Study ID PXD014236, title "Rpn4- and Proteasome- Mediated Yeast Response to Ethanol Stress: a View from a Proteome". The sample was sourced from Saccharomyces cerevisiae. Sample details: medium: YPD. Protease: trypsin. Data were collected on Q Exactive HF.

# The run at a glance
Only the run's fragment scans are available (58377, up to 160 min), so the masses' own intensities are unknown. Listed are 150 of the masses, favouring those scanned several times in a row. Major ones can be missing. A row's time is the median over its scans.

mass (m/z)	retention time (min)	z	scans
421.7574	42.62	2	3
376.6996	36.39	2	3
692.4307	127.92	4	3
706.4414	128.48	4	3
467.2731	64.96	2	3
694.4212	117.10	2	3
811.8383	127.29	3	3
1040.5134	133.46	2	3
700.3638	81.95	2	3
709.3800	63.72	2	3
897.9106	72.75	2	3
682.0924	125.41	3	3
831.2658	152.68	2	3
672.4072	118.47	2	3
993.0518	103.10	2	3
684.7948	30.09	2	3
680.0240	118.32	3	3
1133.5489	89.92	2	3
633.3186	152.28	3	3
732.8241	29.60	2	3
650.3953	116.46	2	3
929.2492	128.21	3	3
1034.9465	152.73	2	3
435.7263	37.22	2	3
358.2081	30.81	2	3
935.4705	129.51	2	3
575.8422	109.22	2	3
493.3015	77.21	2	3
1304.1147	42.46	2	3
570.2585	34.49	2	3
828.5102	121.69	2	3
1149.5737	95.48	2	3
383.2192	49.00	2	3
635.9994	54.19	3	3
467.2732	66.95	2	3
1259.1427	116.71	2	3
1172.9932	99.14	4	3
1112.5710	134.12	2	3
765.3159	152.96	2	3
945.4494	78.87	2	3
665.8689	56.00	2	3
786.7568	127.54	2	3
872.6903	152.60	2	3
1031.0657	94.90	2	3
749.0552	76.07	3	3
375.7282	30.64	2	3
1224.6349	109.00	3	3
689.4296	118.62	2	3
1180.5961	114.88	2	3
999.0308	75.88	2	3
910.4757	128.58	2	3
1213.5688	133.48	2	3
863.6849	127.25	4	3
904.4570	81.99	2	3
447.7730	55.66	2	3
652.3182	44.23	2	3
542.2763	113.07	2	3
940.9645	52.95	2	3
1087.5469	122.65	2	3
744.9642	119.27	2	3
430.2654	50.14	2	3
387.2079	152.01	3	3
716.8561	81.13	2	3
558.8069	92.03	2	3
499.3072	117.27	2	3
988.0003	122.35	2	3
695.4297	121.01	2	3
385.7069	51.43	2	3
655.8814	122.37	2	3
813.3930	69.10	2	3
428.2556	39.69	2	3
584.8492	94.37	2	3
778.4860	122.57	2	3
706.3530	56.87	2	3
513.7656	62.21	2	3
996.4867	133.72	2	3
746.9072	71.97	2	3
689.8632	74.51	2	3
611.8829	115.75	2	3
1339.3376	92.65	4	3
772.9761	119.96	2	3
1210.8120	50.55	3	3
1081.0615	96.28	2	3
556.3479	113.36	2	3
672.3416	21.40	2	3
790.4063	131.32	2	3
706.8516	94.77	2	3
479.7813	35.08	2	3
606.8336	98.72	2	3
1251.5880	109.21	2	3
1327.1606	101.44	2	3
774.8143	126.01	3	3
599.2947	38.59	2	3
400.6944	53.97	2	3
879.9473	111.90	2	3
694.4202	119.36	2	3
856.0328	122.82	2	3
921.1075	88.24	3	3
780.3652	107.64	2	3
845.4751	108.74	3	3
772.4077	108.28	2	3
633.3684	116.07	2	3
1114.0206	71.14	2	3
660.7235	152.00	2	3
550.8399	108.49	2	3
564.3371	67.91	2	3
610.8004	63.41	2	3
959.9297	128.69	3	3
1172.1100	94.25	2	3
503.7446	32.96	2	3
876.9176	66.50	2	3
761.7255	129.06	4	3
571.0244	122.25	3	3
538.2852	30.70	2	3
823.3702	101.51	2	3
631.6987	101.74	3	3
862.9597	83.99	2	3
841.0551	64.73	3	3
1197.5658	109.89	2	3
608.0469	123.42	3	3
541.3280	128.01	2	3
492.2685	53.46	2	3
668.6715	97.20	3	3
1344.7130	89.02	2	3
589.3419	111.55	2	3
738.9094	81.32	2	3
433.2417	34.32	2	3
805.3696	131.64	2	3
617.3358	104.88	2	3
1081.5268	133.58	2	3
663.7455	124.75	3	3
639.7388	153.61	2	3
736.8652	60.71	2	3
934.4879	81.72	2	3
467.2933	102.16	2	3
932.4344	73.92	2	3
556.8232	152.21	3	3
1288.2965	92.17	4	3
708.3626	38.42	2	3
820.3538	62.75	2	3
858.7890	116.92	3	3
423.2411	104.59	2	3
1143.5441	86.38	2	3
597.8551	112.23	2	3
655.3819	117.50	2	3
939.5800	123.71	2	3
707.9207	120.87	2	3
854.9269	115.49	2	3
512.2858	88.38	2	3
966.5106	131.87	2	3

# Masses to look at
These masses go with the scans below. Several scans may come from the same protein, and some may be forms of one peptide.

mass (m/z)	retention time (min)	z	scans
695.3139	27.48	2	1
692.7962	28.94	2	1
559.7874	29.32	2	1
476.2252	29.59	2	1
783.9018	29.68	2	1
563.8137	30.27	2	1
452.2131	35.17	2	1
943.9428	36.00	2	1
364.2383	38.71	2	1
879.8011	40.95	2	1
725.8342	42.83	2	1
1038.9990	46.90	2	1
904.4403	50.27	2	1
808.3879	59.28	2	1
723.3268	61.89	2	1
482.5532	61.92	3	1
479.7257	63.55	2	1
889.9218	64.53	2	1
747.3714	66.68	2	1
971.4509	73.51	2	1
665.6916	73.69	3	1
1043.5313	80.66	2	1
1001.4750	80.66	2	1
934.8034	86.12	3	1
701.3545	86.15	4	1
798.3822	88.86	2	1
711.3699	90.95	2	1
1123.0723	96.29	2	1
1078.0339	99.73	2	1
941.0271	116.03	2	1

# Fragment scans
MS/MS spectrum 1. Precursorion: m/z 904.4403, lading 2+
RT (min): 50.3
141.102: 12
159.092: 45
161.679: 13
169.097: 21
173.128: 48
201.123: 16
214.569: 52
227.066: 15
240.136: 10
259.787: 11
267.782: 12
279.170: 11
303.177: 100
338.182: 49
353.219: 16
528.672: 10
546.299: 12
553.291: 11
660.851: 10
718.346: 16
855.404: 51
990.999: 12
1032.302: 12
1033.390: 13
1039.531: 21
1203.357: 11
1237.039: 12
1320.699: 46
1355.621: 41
Fragment annotation: y2+ +QR 303.18 | y4+ +KD 546.30 | y6+ +GD 718.35 | y7+ +H 855.40 | y9+ +AI 1039.53 | y12+ +PAL 1320.70 | y12++ 660.85 | b2-H2O+ 227.07 | PA-CO internal 141.10 | PA internal 169.10 | PALA internal 353.22 | imm W 159.09
Leading candidate: EDGWPALAIHGDKDQR [probable]

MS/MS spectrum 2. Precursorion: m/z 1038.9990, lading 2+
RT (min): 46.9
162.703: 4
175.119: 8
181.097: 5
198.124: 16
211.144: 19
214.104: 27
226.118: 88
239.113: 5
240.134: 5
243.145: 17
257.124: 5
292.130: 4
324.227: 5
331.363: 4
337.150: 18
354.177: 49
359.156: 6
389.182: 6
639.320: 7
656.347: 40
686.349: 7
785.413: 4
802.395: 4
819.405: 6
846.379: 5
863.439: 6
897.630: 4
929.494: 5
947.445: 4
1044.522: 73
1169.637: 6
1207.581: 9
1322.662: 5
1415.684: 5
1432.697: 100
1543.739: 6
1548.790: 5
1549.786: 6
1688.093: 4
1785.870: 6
Fragment annotation: y1+ +R 175.12 | y5+ 656.35 | y6+ +Y 819.41 | y8+ +PQ 1044.52 | y9+ +Y 1207.58 | y11+ +PQ 1432.70 | y14+ +PQQ 1785.87 | b2+ +YQ 292.13 | b3+ +P 389.18 | y5-NH3+ 639.32 | y12-NH3+ 1543.74 | QP-CO internal 198.12 | QP internal 226.12 | QQ internal 257.12 | QPQ internal 354.18
Leading candidate: YQPQQPQYPQYPQQQR [secure]

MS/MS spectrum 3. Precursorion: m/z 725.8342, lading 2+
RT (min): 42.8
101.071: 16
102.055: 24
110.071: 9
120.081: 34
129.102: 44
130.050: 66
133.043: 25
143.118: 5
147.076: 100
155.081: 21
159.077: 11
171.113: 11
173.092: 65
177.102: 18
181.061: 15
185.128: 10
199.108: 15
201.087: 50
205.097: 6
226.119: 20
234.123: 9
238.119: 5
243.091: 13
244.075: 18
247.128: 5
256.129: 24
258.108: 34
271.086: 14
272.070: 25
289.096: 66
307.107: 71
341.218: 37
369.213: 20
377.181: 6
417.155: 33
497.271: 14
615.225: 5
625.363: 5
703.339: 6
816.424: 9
Fragment annotation: y1+ +Q 147.08 | y2+ +C[+57.0215] 307.11 | b2+ +AE 201.09 | b3+ +G 258.11 | y1-NH3+ 130.05 | y2-H2O+ 289.10 | y3-H2O+ 417.16 | a2+ 173.09 | GI-CO internal 143.12 | TG internal 159.08 | GI internal 171.11 | GF-CO internal 177.10 | PT internal 199.11 | GF internal 205.10 | PTG-H2O internal 238.12 | PTG internal 256.13 | PTGI internal 369.21 | PTGIQ internal 497.27 | imm Q 101.07 | imm E 102.06 | imm F 120.08 | imm C(cam) 133.04
Leading candidate: AEGFDKPTGIQC[+57.0215]Q [uncertain]

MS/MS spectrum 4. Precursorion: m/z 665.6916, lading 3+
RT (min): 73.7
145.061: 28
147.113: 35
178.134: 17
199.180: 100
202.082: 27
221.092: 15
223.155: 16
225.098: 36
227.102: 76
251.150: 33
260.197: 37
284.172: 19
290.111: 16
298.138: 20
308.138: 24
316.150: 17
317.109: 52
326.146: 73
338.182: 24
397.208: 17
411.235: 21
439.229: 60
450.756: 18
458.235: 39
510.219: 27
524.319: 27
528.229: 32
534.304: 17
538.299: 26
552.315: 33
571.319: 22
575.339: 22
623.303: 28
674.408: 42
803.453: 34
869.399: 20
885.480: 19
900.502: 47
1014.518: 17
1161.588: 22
Fragment annotation: y1+ +K 147.11 | y2+ +I 260.20 | y5+ +DSI 575.34 | y6+ +V 674.41 | y7+ +E 803.45 | y8+ +P 900.50 | y8++ 450.76 | b5+ 552.32 | b5-H2O+ 534.30 | a2+ 199.18 | a5+ 524.32 | VDT-H2O internal 298.14 | VDT internal 316.15 | TSH internal 326.15 | SHL internal 338.18 | ITSH internal 439.23 | PEVDS internal 528.23
Leading candidate: LITSHLVDTDPEVDSIIK [probable]

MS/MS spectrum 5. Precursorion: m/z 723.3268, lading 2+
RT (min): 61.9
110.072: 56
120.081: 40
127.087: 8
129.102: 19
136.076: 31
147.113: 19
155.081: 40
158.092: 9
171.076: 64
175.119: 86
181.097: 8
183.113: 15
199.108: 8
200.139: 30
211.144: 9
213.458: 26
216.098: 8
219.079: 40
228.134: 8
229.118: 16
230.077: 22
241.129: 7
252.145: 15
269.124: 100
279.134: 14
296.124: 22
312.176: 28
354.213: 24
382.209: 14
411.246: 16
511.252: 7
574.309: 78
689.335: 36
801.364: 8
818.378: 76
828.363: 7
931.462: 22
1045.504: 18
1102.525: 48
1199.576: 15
Fragment annotation: y1+ +R 175.12 | y2+ +H 312.18 | y3+ +V 411.25 | y4+ +Y 574.31 | y5+ +D 689.34 | y6+ +E 818.38 | y7+ +I 931.46 | y8+ +N 1045.50 | y9+ +G 1102.53 | y10+ +P 1199.58 | y1-NH3+ 158.09 | a2+ 219.08 | PG-CO internal 127.09 | PG internal 155.08 | NI-CO internal 200.14 | NI internal 228.13 | PGN internal 269.12 | PGNI internal 382.21 | PGNIE internal 511.25 | imm H 110.07 | imm Y 136.08
Leading candidate: DMPGNIEDYVHR [secure]

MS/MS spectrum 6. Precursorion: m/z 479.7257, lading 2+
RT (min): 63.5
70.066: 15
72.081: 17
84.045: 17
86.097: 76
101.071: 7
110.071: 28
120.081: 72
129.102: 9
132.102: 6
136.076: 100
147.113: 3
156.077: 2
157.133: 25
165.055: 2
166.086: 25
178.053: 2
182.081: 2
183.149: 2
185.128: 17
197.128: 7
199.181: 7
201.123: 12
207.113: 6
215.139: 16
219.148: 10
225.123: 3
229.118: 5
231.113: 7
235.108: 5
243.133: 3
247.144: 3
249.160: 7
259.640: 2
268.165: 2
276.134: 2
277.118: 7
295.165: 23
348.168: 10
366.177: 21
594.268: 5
Fragment annotation: y1+ +F 166.09 | b2+ +DL 229.12 | b3+ +H 366.18 | b5+ +PM 594.27 | y2-H2O+ 276.13 | y2-NH3+ 277.12 | b3-H2O+ 348.17 | a2+ 201.12 | imm P 70.07 | imm Q-NH3 84.05 | imm L/I 86.10 | imm Q 101.07 | imm H 110.07 | imm F 120.08
Leading candidate: DLHPMAQF [probable]

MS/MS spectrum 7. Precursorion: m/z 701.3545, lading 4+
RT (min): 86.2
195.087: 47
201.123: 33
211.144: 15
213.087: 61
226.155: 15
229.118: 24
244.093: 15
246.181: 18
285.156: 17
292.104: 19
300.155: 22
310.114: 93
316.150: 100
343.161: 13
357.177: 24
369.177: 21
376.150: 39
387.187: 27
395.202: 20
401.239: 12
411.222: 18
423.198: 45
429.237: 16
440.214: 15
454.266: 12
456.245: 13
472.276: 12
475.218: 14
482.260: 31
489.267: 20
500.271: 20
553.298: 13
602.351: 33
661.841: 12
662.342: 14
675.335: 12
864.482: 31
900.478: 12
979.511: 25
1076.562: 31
Fragment annotation: y2+ +VK 246.18 | y4+ +NE 489.27 | y5+ +L 602.35 | y7+ +YV 864.48 | y8+ +D 979.51 | y9+ +P 1076.56 | b2+ +GH 195.09 | b3+ +D 310.11 | b4+ +I 423.20 | b12++ 661.84 | b3-H2O+ 292.10 | a4+ 395.20 | NEV internal 343.16 | LNE internal 357.18 | PDY internal 376.15 | DIPK internal 454.27 | VLNE internal 456.25 | PDYV internal 475.22 | PITTFD internal 675.34 | b12++ isotope 662.34
Leading candidate: GHDIPKPITTFDEAGFPDYVLNEVK [probable]

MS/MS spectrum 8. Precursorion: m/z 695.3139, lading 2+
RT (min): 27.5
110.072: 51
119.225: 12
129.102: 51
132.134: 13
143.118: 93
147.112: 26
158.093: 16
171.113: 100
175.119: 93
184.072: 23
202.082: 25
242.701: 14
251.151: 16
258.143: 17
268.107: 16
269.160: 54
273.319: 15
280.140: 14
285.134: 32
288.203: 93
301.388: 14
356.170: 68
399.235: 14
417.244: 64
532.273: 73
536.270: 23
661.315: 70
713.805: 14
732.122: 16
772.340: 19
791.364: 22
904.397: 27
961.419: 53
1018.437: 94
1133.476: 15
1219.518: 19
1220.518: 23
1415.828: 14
Fragment annotation: y1+ +R 175.12 | y2+ +I 288.20 | y3+ +E 417.24 | y4+ +D 532.27 | y5+ +E 661.32 | y7+ +NE 904.40 | y8+ +G 961.42 | y9+ +G 1018.44 | y11+ +SN 1219.52 | b2+ +VA 171.11 | b3+ +S 258.14 | y1-NH3+ 158.09 | y3-H2O+ 399.24 | y6-H2O+ 772.34 | a2+ 143.12 | SN-H2O internal 184.07 | SN internal 202.08 | y11+ isotope 1220.52
Leading candidate: VASNGGNEEDEIR [secure]

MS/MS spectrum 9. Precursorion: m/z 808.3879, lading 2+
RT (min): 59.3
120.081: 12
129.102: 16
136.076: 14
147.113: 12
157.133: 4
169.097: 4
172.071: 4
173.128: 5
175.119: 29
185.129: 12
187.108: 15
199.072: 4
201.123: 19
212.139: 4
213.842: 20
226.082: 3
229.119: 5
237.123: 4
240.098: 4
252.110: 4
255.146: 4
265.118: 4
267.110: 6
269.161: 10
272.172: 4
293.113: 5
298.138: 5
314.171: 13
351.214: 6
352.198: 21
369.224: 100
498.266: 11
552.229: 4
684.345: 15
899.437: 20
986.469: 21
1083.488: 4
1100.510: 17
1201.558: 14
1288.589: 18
Fragment annotation: y1+ +R 175.12 | y2+ +P 272.17 | y3+ +P 369.22 | y4+ +E 498.27 | y5+ +W 684.35 | y7+ +SQ 899.44 | y8+ +S 986.47 | y9+ +N 1100.51 | y10+ +T 1201.56 | y11+ +S 1288.59 | y2-NH3+ 255.15 | y3-H2O+ 351.21 | y3-NH3+ 352.20 | y9-NH3+ 1083.49 | a2+ 187.11 | LS-CO internal 173.13 | LS internal 201.12 | DL internal 229.12
Leading candidate: VDLSTNSSQWEPPR [secure]

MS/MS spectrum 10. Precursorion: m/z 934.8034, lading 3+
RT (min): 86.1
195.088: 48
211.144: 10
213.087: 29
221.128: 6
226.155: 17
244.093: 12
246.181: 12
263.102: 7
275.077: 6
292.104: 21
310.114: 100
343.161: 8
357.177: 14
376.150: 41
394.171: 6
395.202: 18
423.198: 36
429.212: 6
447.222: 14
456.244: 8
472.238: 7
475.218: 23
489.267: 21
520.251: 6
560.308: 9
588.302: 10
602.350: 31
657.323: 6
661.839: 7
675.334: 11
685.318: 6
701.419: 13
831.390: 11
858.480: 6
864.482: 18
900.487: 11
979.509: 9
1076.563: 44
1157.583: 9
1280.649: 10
Same neutral mass as scan 7, at another charge and at about the same time. The peaks in common include scan 7's b4+, b12++, y2+, y4+, y5+, y7+, y8+ and y9+.
Fragment annotation: y2+ +VK 246.18 | y4+ +NE 489.27 | y5+ +L 602.35 | y6+ +V 701.42 | y7+ +Y 864.48 | y8+ +D 979.51 | y9+ +P 1076.56 | y11+ +GF 1280.65 | b2+ +GH 195.09 | b3+ +D 310.11 | b4+ +I 423.20 | b5+ +P 520.25 | b8+ +KPI 858.48 | b12++ 661.84 | b21++ 1157.58 | y4-NH3+ 472.24 | b3-H2O+ 292.10 | a4+ 395.20 | IP internal 211.14 | PD internal 213.09 | PK internal 226.16 | NE internal 244.09 | FD internal 263.10 | NEV internal 343.16 | LNE internal 357.18 | PDY internal 376.15 | VLNE internal 456.24 | PDYV internal 475.22 | PITTF internal 560.31 | PDYVL internal 588.30 | PITTFD internal 675.33
Leading candidate: GHDIPKPITTFDEAGFPDYVLNEVK [secure]

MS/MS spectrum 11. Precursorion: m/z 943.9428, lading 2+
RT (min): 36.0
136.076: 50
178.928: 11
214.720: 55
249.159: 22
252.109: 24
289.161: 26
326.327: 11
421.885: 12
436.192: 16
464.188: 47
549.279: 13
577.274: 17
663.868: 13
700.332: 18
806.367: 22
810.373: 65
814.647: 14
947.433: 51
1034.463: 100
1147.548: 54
Fragment annotation: y2+ +NR 289.16 | y7+ 810.37 | y8+ +H 947.43 | y9+ +S 1034.46 | y10+ +L 1147.55 | a2+ 249.16 | GGH internal 252.11 | PDGGH internal 464.19 | PDGGHL internal 577.27 | imm Y 136.08
Leading candidate: YLPDGGHLSHGYATENR [probable]

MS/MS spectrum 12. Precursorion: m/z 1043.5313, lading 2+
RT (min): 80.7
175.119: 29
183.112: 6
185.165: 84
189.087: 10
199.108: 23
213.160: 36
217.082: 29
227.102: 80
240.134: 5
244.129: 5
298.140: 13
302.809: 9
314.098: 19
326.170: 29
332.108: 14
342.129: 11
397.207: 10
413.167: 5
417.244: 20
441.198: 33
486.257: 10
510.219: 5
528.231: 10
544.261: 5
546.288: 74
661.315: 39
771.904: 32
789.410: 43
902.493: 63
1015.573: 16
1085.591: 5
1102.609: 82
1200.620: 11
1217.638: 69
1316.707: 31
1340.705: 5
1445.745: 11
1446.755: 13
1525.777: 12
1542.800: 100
Fragment annotation: y1+ +R 175.12 | y3+ +IE 417.24 | y4+ +E 546.29 | y5+ +D 661.32 | y6+ +K 789.41 | y7+ +I 902.49 | y8+ +I 1015.57 | y9+ +S 1102.61 | y10+ +D 1217.64 | y11+ +V 1316.71 | y12+ +E 1445.75 | y13+ +P 1542.80 | y13++ 771.90 | b2+ +LV 213.16 | b5+ +DTD 544.26 | y9-NH3+ 1085.59 | y10-NH3+ 1200.62 | y13-NH3+ 1525.78 | a2+ 185.17 | DT-CO internal 189.09 | PE-CO internal 199.11 | DT internal 217.08 | PE internal 227.10 | KD internal 244.13 | DTD-H2O internal 314.10 | PEV internal 326.17 | DTD internal 332.11 | DPE internal 342.13 | DPEV internal 441.20 | IKDE internal 486.26 | PEVDS internal 528.23 | y12+ isotope 1446.76
Leading candidate: LVDTDPEVDSIIKDEIER [secure]

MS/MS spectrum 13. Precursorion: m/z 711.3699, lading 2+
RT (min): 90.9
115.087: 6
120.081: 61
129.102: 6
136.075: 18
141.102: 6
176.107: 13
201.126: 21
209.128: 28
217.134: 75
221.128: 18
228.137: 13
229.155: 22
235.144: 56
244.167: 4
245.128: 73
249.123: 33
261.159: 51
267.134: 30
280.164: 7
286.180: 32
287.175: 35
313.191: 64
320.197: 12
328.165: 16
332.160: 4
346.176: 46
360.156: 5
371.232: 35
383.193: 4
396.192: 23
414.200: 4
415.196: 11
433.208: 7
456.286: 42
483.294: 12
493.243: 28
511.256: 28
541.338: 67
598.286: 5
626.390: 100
Fragment annotation: none made
Leading candidate: unidentified

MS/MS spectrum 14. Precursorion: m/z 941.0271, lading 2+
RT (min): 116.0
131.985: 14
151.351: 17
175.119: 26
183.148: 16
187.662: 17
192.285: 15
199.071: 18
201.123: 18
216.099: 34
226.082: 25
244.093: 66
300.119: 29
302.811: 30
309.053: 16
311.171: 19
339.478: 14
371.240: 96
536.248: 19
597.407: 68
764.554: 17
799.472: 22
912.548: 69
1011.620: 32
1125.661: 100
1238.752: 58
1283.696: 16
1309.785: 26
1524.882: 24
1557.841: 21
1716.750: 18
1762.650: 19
Fragment annotation: y1+ +R 175.12 | y3+ +PV 371.24 | y5+ +LL 597.41 | y7+ +SD 799.47 | y8+ +L 912.55 | y9+ +V 1011.62 | y10+ +N 1125.66 | y11+ +I 1238.75 | y12+ +A 1309.79 | y14+ +NT 1524.88 | b2+ +EN 244.09 | b2-H2O+ 226.08 | a2+ 216.10 | LS internal 201.12
Leading candidate: ENINTAINVLSDLLPVR [secure]

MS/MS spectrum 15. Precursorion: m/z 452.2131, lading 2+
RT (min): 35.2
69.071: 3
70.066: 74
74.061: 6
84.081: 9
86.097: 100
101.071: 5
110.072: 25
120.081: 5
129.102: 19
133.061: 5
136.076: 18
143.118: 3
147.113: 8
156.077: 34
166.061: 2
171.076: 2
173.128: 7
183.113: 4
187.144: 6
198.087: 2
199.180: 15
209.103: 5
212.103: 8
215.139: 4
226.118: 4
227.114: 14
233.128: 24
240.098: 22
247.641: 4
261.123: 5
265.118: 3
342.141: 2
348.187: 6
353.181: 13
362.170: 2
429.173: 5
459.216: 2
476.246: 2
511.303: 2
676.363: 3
Fragment annotation: y1+ +H 156.08 | y2+ +A 227.11 | y3+ +D 342.14 | y4+ +S 429.17 | b2+ +PY 261.12 | b3+ +T 362.17 | y2-H2O+ 209.10 | a2+ 233.13 | TL-CO internal 187.14 | TL internal 215.14 | YT internal 265.12 | imm P 70.07 | imm T 74.06 | imm L/I 86.10 | imm H 110.07 | imm Y 136.08
Leading candidate: PYTLSDAH [secure]

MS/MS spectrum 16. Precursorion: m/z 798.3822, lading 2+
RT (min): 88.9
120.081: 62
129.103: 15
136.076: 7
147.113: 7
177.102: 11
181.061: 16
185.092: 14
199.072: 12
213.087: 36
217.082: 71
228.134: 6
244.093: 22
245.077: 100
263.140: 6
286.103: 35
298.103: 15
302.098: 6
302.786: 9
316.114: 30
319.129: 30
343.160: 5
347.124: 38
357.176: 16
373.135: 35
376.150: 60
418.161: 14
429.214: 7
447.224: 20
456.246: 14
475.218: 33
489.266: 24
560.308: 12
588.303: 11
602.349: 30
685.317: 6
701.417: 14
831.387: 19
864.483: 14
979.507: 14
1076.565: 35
Against scan 10, the neutral mass is about 1206.64 Da lighter. The peaks in common include that scan's y4+, y5+, y6+, y7+, y8+ and y9+.
Fragment annotation: y1+ +K 147.11 | y4+ +NEV 489.27 | y5+ +L 602.35 | y6+ +V 701.42 | y7+ +Y 864.48 | y8+ +D 979.51 | y9+ +P 1076.57 | b2+ +DE 245.08 | b3+ +A 316.11 | b4+ +G 373.14 | y1-H2O+ 129.10 | b3-H2O+ 298.10 | a2+ 217.08 | PD-CO internal 185.09 | PD internal 213.09 | LN internal 228.13 | NE internal 244.09 | YV internal 263.14 | NEV internal 343.16 | LNE internal 357.18 | PDY internal 376.15 | VLNE internal 456.25 | PDYV internal 475.22 | PDYVL internal 588.30 | imm F 120.08 | imm Y 136.08
Leading candidate: DEAGFPDYVLNEVK [secure]

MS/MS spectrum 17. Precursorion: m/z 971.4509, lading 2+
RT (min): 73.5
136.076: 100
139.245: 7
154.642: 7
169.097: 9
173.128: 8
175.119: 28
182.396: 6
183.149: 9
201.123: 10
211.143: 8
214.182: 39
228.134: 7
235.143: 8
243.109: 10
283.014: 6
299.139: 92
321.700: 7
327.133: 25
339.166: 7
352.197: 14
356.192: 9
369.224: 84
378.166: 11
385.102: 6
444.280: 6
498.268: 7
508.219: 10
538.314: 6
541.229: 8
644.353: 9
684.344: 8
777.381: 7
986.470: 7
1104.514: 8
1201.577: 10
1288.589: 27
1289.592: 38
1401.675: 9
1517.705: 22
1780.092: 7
Against scan 9, this peptide measures about 326.13 Da heavier. Shared peaks include that scan's y1+, y3+, y4+, y5+, y8+ and y11+.
Fragment annotation: y1+ +R 175.12 | y3+ +PP 369.22 | y4+ +E 498.27 | y5+ +W 684.34 | y8+ +SSQ 986.47 | y11+ +STN 1288.59 | y12+ +L 1401.68 | b2+ +YY 327.13 | b4+ +VD 541.23 | y3-NH3+ 352.20 | a2+ 299.14 | LS-CO internal 173.13 | LS internal 201.12 | YVD internal 378.17 | imm Y 136.08 | y11+ isotope 1289.59
Leading candidate: YYVDLSTNSSQWEPPR [secure]

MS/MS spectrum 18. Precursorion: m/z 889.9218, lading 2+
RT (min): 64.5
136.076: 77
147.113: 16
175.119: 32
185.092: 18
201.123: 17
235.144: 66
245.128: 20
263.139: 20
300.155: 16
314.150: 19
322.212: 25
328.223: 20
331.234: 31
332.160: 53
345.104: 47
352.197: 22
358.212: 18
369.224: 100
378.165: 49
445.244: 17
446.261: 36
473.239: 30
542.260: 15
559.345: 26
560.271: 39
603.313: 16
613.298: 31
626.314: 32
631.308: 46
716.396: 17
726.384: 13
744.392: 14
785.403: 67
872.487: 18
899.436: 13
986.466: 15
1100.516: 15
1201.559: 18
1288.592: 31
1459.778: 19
Compared with scan 17, this peptide measures about 163.06 Da lighter. Shared peaks include scan 17's y1+, y3+, y8+ and y11+. Moved by the same mass: that scan's b4+ to 378.17 (b3+ here).
Fragment annotation: y1+ +R 175.12 | y3+ +PP 369.22 | y7+ 899.44 | y8+ +S 986.47 | y9+ +N 1100.52 | y10+ +T 1201.56 | y11+ +S 1288.59 | b2+ +YV 263.14 | b3+ +D 378.17 | y3-NH3+ 352.20 | b2-H2O+ 245.13 | b4-H2O+ 473.24 | b5-H2O+ 560.27 | a2+ 235.14 | LS internal 201.12 | imm Y 136.08
Leading candidate: YVDLSTNSSQWEPPR [secure]

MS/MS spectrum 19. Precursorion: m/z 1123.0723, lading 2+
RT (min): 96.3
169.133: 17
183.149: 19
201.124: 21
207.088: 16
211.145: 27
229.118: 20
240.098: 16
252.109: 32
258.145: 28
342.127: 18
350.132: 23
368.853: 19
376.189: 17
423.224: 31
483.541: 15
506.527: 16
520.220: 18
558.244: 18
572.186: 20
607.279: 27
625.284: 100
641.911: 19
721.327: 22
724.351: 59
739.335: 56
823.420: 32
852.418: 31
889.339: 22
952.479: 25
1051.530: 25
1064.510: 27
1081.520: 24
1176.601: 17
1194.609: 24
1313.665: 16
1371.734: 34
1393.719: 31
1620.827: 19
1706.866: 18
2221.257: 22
Fragment annotation: y3+ +FEK 423.22 | y6+ +VSD 724.35 | y7+ +V 823.42 | y9+ +VE 1051.53 | y12+ +TQI 1393.72 | y14+ +NI 1620.83 | b6+ 625.28 | b7+ +N 739.34 | b8+ +I 852.42 | b10+ +TQ 1081.52 | b11+ +I 1194.61 | y2-H2O+ 258.15 | b6-H2O+ 607.28 | b7-H2O+ 721.33 | b10-NH3+ 1064.51 | b11-H2O+ 1176.60 | LS internal 201.12 | VE internal 229.12 | HN internal 252.11 | SDF internal 350.13
Leading candidate: ELSASHNITQIVEVVSDFEK [probable]

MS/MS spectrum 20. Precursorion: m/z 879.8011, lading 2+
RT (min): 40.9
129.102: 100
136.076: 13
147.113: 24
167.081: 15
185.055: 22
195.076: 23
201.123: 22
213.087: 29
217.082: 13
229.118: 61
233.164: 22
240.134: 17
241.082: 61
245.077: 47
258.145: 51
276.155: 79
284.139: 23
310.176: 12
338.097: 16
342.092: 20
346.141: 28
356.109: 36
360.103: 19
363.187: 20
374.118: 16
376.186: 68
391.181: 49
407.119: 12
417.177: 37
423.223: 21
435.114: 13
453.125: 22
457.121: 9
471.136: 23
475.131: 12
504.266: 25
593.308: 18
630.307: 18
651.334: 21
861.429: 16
Fragment annotation: y2+ +KE 276.16 | y3+ +F 423.22 | b3+ +EED 374.12 | y2-H2O+ 258.15 | b2-H2O+ 241.08 | b3-H2O+ 356.11 | b4-H2O+ 471.14 | EDD-H2O internal 342.09 | EDD internal 360.10 | DDED internal 475.13
Leading candidate: EEDDEDEEDDDFKE [uncertain]

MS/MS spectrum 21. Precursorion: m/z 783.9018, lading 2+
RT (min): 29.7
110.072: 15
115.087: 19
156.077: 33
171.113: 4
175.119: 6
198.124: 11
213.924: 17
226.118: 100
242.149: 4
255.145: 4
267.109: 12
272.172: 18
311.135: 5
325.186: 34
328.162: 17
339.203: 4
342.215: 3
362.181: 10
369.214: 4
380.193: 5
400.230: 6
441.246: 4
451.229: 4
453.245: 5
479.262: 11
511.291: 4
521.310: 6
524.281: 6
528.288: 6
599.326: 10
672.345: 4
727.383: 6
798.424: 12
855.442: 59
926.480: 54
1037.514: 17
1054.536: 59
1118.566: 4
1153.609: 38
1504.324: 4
Fragment annotation: y1+ +R 175.12 | y2+ +P 272.17 | y3+ +Q 400.23 | y4+ +Q 528.29 | y5+ +A 599.33 | y6+ +Q 727.38 | y7+ +A 798.42 | y8+ +G 855.44 | y9+ +A 926.48 | y10+ +Q 1054.54 | y11+ +V 1153.61 | y2-NH3+ 255.15 | y10-NH3+ 1037.51 | PQ-CO internal 198.12 | PQ internal 226.12 | PQV internal 325.19 | QAQ internal 328.16 | PQVQ internal 453.25 | PQVQA internal 524.28
Leading candidate: STPQVQAGAQAQQPR [secure]

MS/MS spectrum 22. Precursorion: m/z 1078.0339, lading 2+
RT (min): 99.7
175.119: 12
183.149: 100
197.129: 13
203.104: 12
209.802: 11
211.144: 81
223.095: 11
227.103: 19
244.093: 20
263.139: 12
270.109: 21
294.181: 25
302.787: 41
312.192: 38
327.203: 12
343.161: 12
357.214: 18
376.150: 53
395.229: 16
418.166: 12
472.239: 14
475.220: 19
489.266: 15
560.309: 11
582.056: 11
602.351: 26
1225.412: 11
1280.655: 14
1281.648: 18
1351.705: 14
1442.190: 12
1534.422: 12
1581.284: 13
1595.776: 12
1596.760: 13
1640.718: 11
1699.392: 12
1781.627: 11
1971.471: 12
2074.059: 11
Compared with scan 10, the neutral mass is about 647.34 Da lighter. The peaks in common include that scan's y4+, y5+ and y11+. Moved by the same mass: scan 10's b8+ to 211.14 (b2+ here).
Fragment annotation: y4+ 489.27 | y5+ +L 602.35 | y11+ 1280.66 | b2+ +PI 211.14 | b3+ +T 312.19 | b5+ +TF 560.31 | y3-H2O+ 357.21 | y4-NH3+ 472.24 | b3-H2O+ 294.18 | b4-H2O+ 395.23 | a2+ 183.15 | TT internal 203.10 | NE internal 244.09 | YV internal 263.14 | VLN internal 327.20 | NEV internal 343.16 | PDY internal 376.15 | PDYV internal 475.22 | y11+ isotope 1281.65
Leading candidate: PITTFDEAGFPDYVLNEVK [probable]

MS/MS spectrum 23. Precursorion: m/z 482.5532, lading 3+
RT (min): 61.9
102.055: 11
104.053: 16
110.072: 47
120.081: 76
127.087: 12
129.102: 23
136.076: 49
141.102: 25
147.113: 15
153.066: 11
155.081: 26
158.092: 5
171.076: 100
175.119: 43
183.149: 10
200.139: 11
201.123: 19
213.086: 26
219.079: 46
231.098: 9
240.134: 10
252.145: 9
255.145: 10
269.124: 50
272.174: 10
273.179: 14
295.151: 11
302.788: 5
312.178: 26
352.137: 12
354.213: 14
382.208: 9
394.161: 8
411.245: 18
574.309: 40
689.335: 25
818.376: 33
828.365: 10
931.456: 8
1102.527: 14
Same neutral mass as scan 5, in a different charge state and at about the same time. Recurring here: scan 5's y1+, y2+, y3+, y4+, y5+, y6+, y7+ and y9+.
Fragment annotation: y1+ +R 175.12 | y2+ +H 312.18 | y3+ +V 411.25 | y4+ +Y 574.31 | y5+ +D 689.34 | y6+ +E 818.38 | y7+ +I 931.46 | y9+ +GN 1102.53 | y1-NH3+ 158.09 | y2-NH3+ 295.15 | a2+ 219.08 | PG-CO internal 127.09 | PG internal 155.08 | PGN internal 269.12 | PGNI internal 382.21 | imm E 102.06 | imm M 104.05 | imm H 110.07 | imm Y 136.08
Leading candidate: DMPGNIEDYVHR [secure]

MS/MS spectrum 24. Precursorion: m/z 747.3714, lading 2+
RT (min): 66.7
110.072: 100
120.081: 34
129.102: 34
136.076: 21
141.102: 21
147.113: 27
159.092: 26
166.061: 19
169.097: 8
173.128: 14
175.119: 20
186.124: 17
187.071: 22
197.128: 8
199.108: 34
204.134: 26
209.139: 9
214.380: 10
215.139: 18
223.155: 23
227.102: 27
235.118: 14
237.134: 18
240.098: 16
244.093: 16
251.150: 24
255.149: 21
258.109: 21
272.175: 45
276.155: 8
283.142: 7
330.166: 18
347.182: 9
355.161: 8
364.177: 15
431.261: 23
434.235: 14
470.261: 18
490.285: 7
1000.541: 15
Fragment annotation: y1+ +K 147.11 | y2+ +E 276.16 | y4+ +TL 490.29 | b2+ +PE 227.10 | y1-H2O+ 129.10 | a2+ 199.11 | imm Y 136.08
Leading candidate: PETGIIDYDTLEK [favoured]

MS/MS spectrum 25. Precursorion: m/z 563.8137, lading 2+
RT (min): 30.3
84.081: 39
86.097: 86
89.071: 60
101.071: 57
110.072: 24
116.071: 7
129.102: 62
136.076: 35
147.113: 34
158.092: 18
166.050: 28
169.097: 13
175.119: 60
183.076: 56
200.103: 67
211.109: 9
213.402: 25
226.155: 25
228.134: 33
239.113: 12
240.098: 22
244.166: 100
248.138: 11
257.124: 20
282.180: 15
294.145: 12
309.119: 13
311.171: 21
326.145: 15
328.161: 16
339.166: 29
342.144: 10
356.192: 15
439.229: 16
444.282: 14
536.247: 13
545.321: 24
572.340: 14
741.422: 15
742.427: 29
Fragment annotation: y1+ +K 147.11 | y2+ +P 244.17 | y4+ +SL 444.28 | y5+ +Q 572.34 | b2+ +AQ 200.10 | b3+ +Q 328.16 | y1-H2O+ 129.10 | y2-H2O+ 226.16 | b2-NH3+ 183.08 | QQV internal 356.19 | imm K-NH3 84.08 | imm L/I 86.10 | imm Q 101.07
Leading candidate: AQQVQQSLPK [secure]

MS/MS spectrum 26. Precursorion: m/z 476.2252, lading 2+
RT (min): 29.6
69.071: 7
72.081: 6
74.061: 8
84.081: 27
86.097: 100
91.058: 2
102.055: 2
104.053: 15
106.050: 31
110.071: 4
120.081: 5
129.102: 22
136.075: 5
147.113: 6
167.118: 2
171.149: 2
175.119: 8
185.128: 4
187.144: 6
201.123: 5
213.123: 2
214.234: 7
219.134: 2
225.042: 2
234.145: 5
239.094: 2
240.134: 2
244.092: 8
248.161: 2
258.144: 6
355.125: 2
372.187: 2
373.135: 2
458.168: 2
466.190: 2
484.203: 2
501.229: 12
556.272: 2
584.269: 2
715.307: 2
Fragment annotation: y1+ +S 106.05 | y2+ +I 219.13 | b2+ +KE 258.14 | b3+ +N 372.19 | b4+ +E 501.23 | y2-H2O+ 201.12 | b2-H2O+ 240.13 | b4-NH3+ 484.20 | b6-H2O+ 715.31 | EN internal 244.09 | ENE-H2O internal 355.13 | ENE internal 373.14 | imm T 74.06 | imm K-NH3 84.08 | imm L/I 86.10 | imm E 102.06 | imm M 104.05
Leading candidate: KENEMTIS [secure]

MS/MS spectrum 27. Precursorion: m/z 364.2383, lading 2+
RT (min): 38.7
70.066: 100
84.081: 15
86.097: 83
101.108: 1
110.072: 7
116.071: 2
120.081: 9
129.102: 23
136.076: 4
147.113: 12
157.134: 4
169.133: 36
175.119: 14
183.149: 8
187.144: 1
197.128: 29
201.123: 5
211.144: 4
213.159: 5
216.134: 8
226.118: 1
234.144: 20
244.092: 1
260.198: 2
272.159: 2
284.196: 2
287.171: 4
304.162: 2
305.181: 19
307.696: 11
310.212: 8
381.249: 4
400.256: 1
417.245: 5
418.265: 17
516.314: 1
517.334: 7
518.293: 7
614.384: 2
Fragment annotation: y1+ +K 147.11 | y2+ +S 234.14 | y3+ +A 305.18 | y4+ +I 418.27 | y5+ +V 517.33 | y6+ +P 614.38 | y6++ 307.70 | b2+ +LP 211.14 | b3+ +V 310.21 | y1-H2O+ 129.10 | y2-H2O+ 216.13 | y3-H2O+ 287.17 | y4-H2O+ 400.26 | y4-NH3++ 201.12 | a2+ 183.15 | PV-CO internal 169.13 | PV internal 197.13 | VI internal 213.16 | IAS internal 272.16 | VIA internal 284.20 | PVIA internal 381.25 | imm P 70.07 | imm K-NH3 84.08 | imm L/I 86.10 | imm K 101.11
Leading candidate: LPVIASK [secure]

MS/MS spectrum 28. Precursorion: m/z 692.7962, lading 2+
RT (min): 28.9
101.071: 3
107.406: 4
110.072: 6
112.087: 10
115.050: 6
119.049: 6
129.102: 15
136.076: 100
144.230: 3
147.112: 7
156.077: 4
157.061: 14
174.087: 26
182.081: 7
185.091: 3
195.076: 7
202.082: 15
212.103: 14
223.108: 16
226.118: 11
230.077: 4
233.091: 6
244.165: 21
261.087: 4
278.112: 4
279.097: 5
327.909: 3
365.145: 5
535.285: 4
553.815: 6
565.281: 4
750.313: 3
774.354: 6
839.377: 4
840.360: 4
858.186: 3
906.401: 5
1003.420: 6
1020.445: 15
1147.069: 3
Fragment annotation: y1+ +Y 182.08 | y8+ 906.40 | y9+ +N 1020.45 | b2+ +NS 202.08 | b3+ +Y 365.15 | b6+ +NDR 750.31 | y2-H2O+ 278.11 | y2-NH3+ 279.10 | y7-NH3+ 774.35 | y9-NH3+ 1003.42 | a2+ 174.09 | GG internal 115.05 | PQ internal 226.12 | ND internal 230.08 | imm Q 101.07 | imm R-NH3 112.09 | imm Y 136.08
Leading candidate: NSYNDRPQGGNY [probable]

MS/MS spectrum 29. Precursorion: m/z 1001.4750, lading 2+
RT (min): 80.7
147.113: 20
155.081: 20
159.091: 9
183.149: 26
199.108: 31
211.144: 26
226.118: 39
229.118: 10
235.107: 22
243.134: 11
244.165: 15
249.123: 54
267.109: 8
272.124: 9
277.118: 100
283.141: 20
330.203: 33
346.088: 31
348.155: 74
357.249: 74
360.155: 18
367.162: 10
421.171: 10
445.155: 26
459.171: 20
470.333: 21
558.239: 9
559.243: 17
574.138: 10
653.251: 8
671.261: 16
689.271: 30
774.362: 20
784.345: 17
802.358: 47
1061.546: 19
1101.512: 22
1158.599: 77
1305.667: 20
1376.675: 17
Fragment annotation: y1+ +K 147.11 | y3+ +PL 357.25 | y4+ +L 470.33 | y11+ 1061.55 | y12+ +P 1158.60 | y13+ +F 1305.67 | b2+ +FE 277.12 | b3+ +A 348.16 | a2+ 249.12 | PG internal 155.08 | LP-CO internal 183.15 | LP internal 211.14 | AY internal 235.11 | EL internal 243.13 | EAA internal 272.12 | DFP internal 360.16 | AAYD internal 421.17
Leading candidate: FEAAYDFPGSGSSSELPLK [probable]

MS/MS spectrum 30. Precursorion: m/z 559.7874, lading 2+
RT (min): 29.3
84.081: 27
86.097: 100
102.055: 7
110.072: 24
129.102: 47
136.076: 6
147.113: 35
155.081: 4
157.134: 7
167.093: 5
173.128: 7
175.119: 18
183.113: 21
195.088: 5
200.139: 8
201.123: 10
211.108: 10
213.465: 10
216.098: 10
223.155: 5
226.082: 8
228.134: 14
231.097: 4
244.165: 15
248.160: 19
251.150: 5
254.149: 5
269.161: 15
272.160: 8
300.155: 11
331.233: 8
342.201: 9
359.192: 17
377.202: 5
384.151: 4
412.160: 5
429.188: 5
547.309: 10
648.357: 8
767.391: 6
Fragment annotation: y1+ +K 147.11 | y2+ +T 248.16 | y3+ +E 377.20 | y5+ +GI 547.31 | y6+ +T 648.36 | b2+ +LN 228.13 | y1-H2O+ 129.10 | y3-H2O+ 359.19 | b2-NH3+ 211.11 | a2+ 200.14 | NT internal 216.10 | ET internal 231.10 | TGI-H2O internal 254.15 | TGI internal 272.16 | GIE internal 300.16 | imm K-NH3 84.08 | imm L/I 86.10 | imm E 102.06
Leading candidate: LNENTGIETK [secure]

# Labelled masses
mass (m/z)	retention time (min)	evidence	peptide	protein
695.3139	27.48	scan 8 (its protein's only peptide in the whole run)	VASNGGNEEDEIR	PAR32 (rests on one peptide)
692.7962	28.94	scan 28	NSYNDRPQGGNY	DBP2
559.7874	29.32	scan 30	LNENTGIETK	EMP24
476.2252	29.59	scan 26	KENEMTIS	DBP2
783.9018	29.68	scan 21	STPQVQAGAQAQQPR	WWM1
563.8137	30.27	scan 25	AQQVQQSLPK	SHM2
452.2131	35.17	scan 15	PYTLSDAH	SHM2
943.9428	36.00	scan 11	YLPDGGHLSHGYATENR	SHM2
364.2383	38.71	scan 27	LPVIASK	CIT1
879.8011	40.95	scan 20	EEDDEDEEDDDFKE (uncertain)	CHZ1, if the peptide is right
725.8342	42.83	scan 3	AEGFDKPTGIQC[+57.0215]Q (uncertain)	DBP2, if the peptide is right
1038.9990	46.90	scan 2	YQPQQPQYPQYPQQQR	WWM1
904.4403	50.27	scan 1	EDGWPALAIHGDKDQR	DBP2
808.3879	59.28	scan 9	VDLSTNSSQWEPPR	WWM1
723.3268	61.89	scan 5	DMPGNIEDYVHR	DBP2
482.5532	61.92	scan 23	DMPGNIEDYVHR	DBP2
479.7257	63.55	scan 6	DLHPMAQF	CIT1 (or a close relative)
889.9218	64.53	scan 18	YVDLSTNSSQWEPPR	WWM1
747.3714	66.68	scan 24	PETGIIDYDTLEK (uncertain)	SHM2, if the peptide is right
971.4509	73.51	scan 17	YYVDLSTNSSQWEPPR	WWM1
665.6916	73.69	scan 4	LITSHLVDTDPEVDSIIK	SHM2
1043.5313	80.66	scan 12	LVDTDPEVDSIIKDEIER	SHM2
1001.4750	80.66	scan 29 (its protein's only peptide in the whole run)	FEAAYDFPGSGSSSELPLK	MYO3 (rests on one peptide)
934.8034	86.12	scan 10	GHDIPKPITTFDEAGFPDYVLNEVK	DBP2
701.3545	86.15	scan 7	GHDIPKPITTFDEAGFPDYVLNEVK	DBP2
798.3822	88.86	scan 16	DEAGFPDYVLNEVK	DBP2
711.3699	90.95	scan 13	not assigned	-
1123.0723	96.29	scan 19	ELSASHNITQIVEVVSDFEK	DBP2
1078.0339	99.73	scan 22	PITTFDEAGFPDYVLNEVK	DBP2
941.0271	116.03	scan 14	ENINTAINVLSDLLPVR	CBF1

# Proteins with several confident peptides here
- Scans 1, 5, 7, 10, 16, 19, 22, 23, 26 and 28: 8 peptides of ATP-dependent RNA helicase DBP2 (DBP2, P24783). These scans cover residues 31-42, 97-129, 325-344, 382-397 and 436-447 of its 546 residues. Scan 3 may belong here too.
- Scans 2, 9, 17, 18 and 21: 5 peptides of WW domain-containing protein WWM1 (WWM1, P43582). These scans cover residues 27-42, 77-91 and 93-108 of its 211 residues.
- Scans 4, 11, 12, 15 and 25: 5 peptides of Serine hydroxymethyltransferase, cytosolic (SHM2, P37291). These scans cover residues 2-9, 12-34, 133-149 and 423-432 of its 469 residues. Scan 24 may belong here too.
- Scans 6 and 27: 2 peptides of Citrate synthase, mitochondrial (CIT1, P00890). These scans cover residues 173-180 and 221-227 of its 479 residues. 1 of the peptides could also come from a close relative.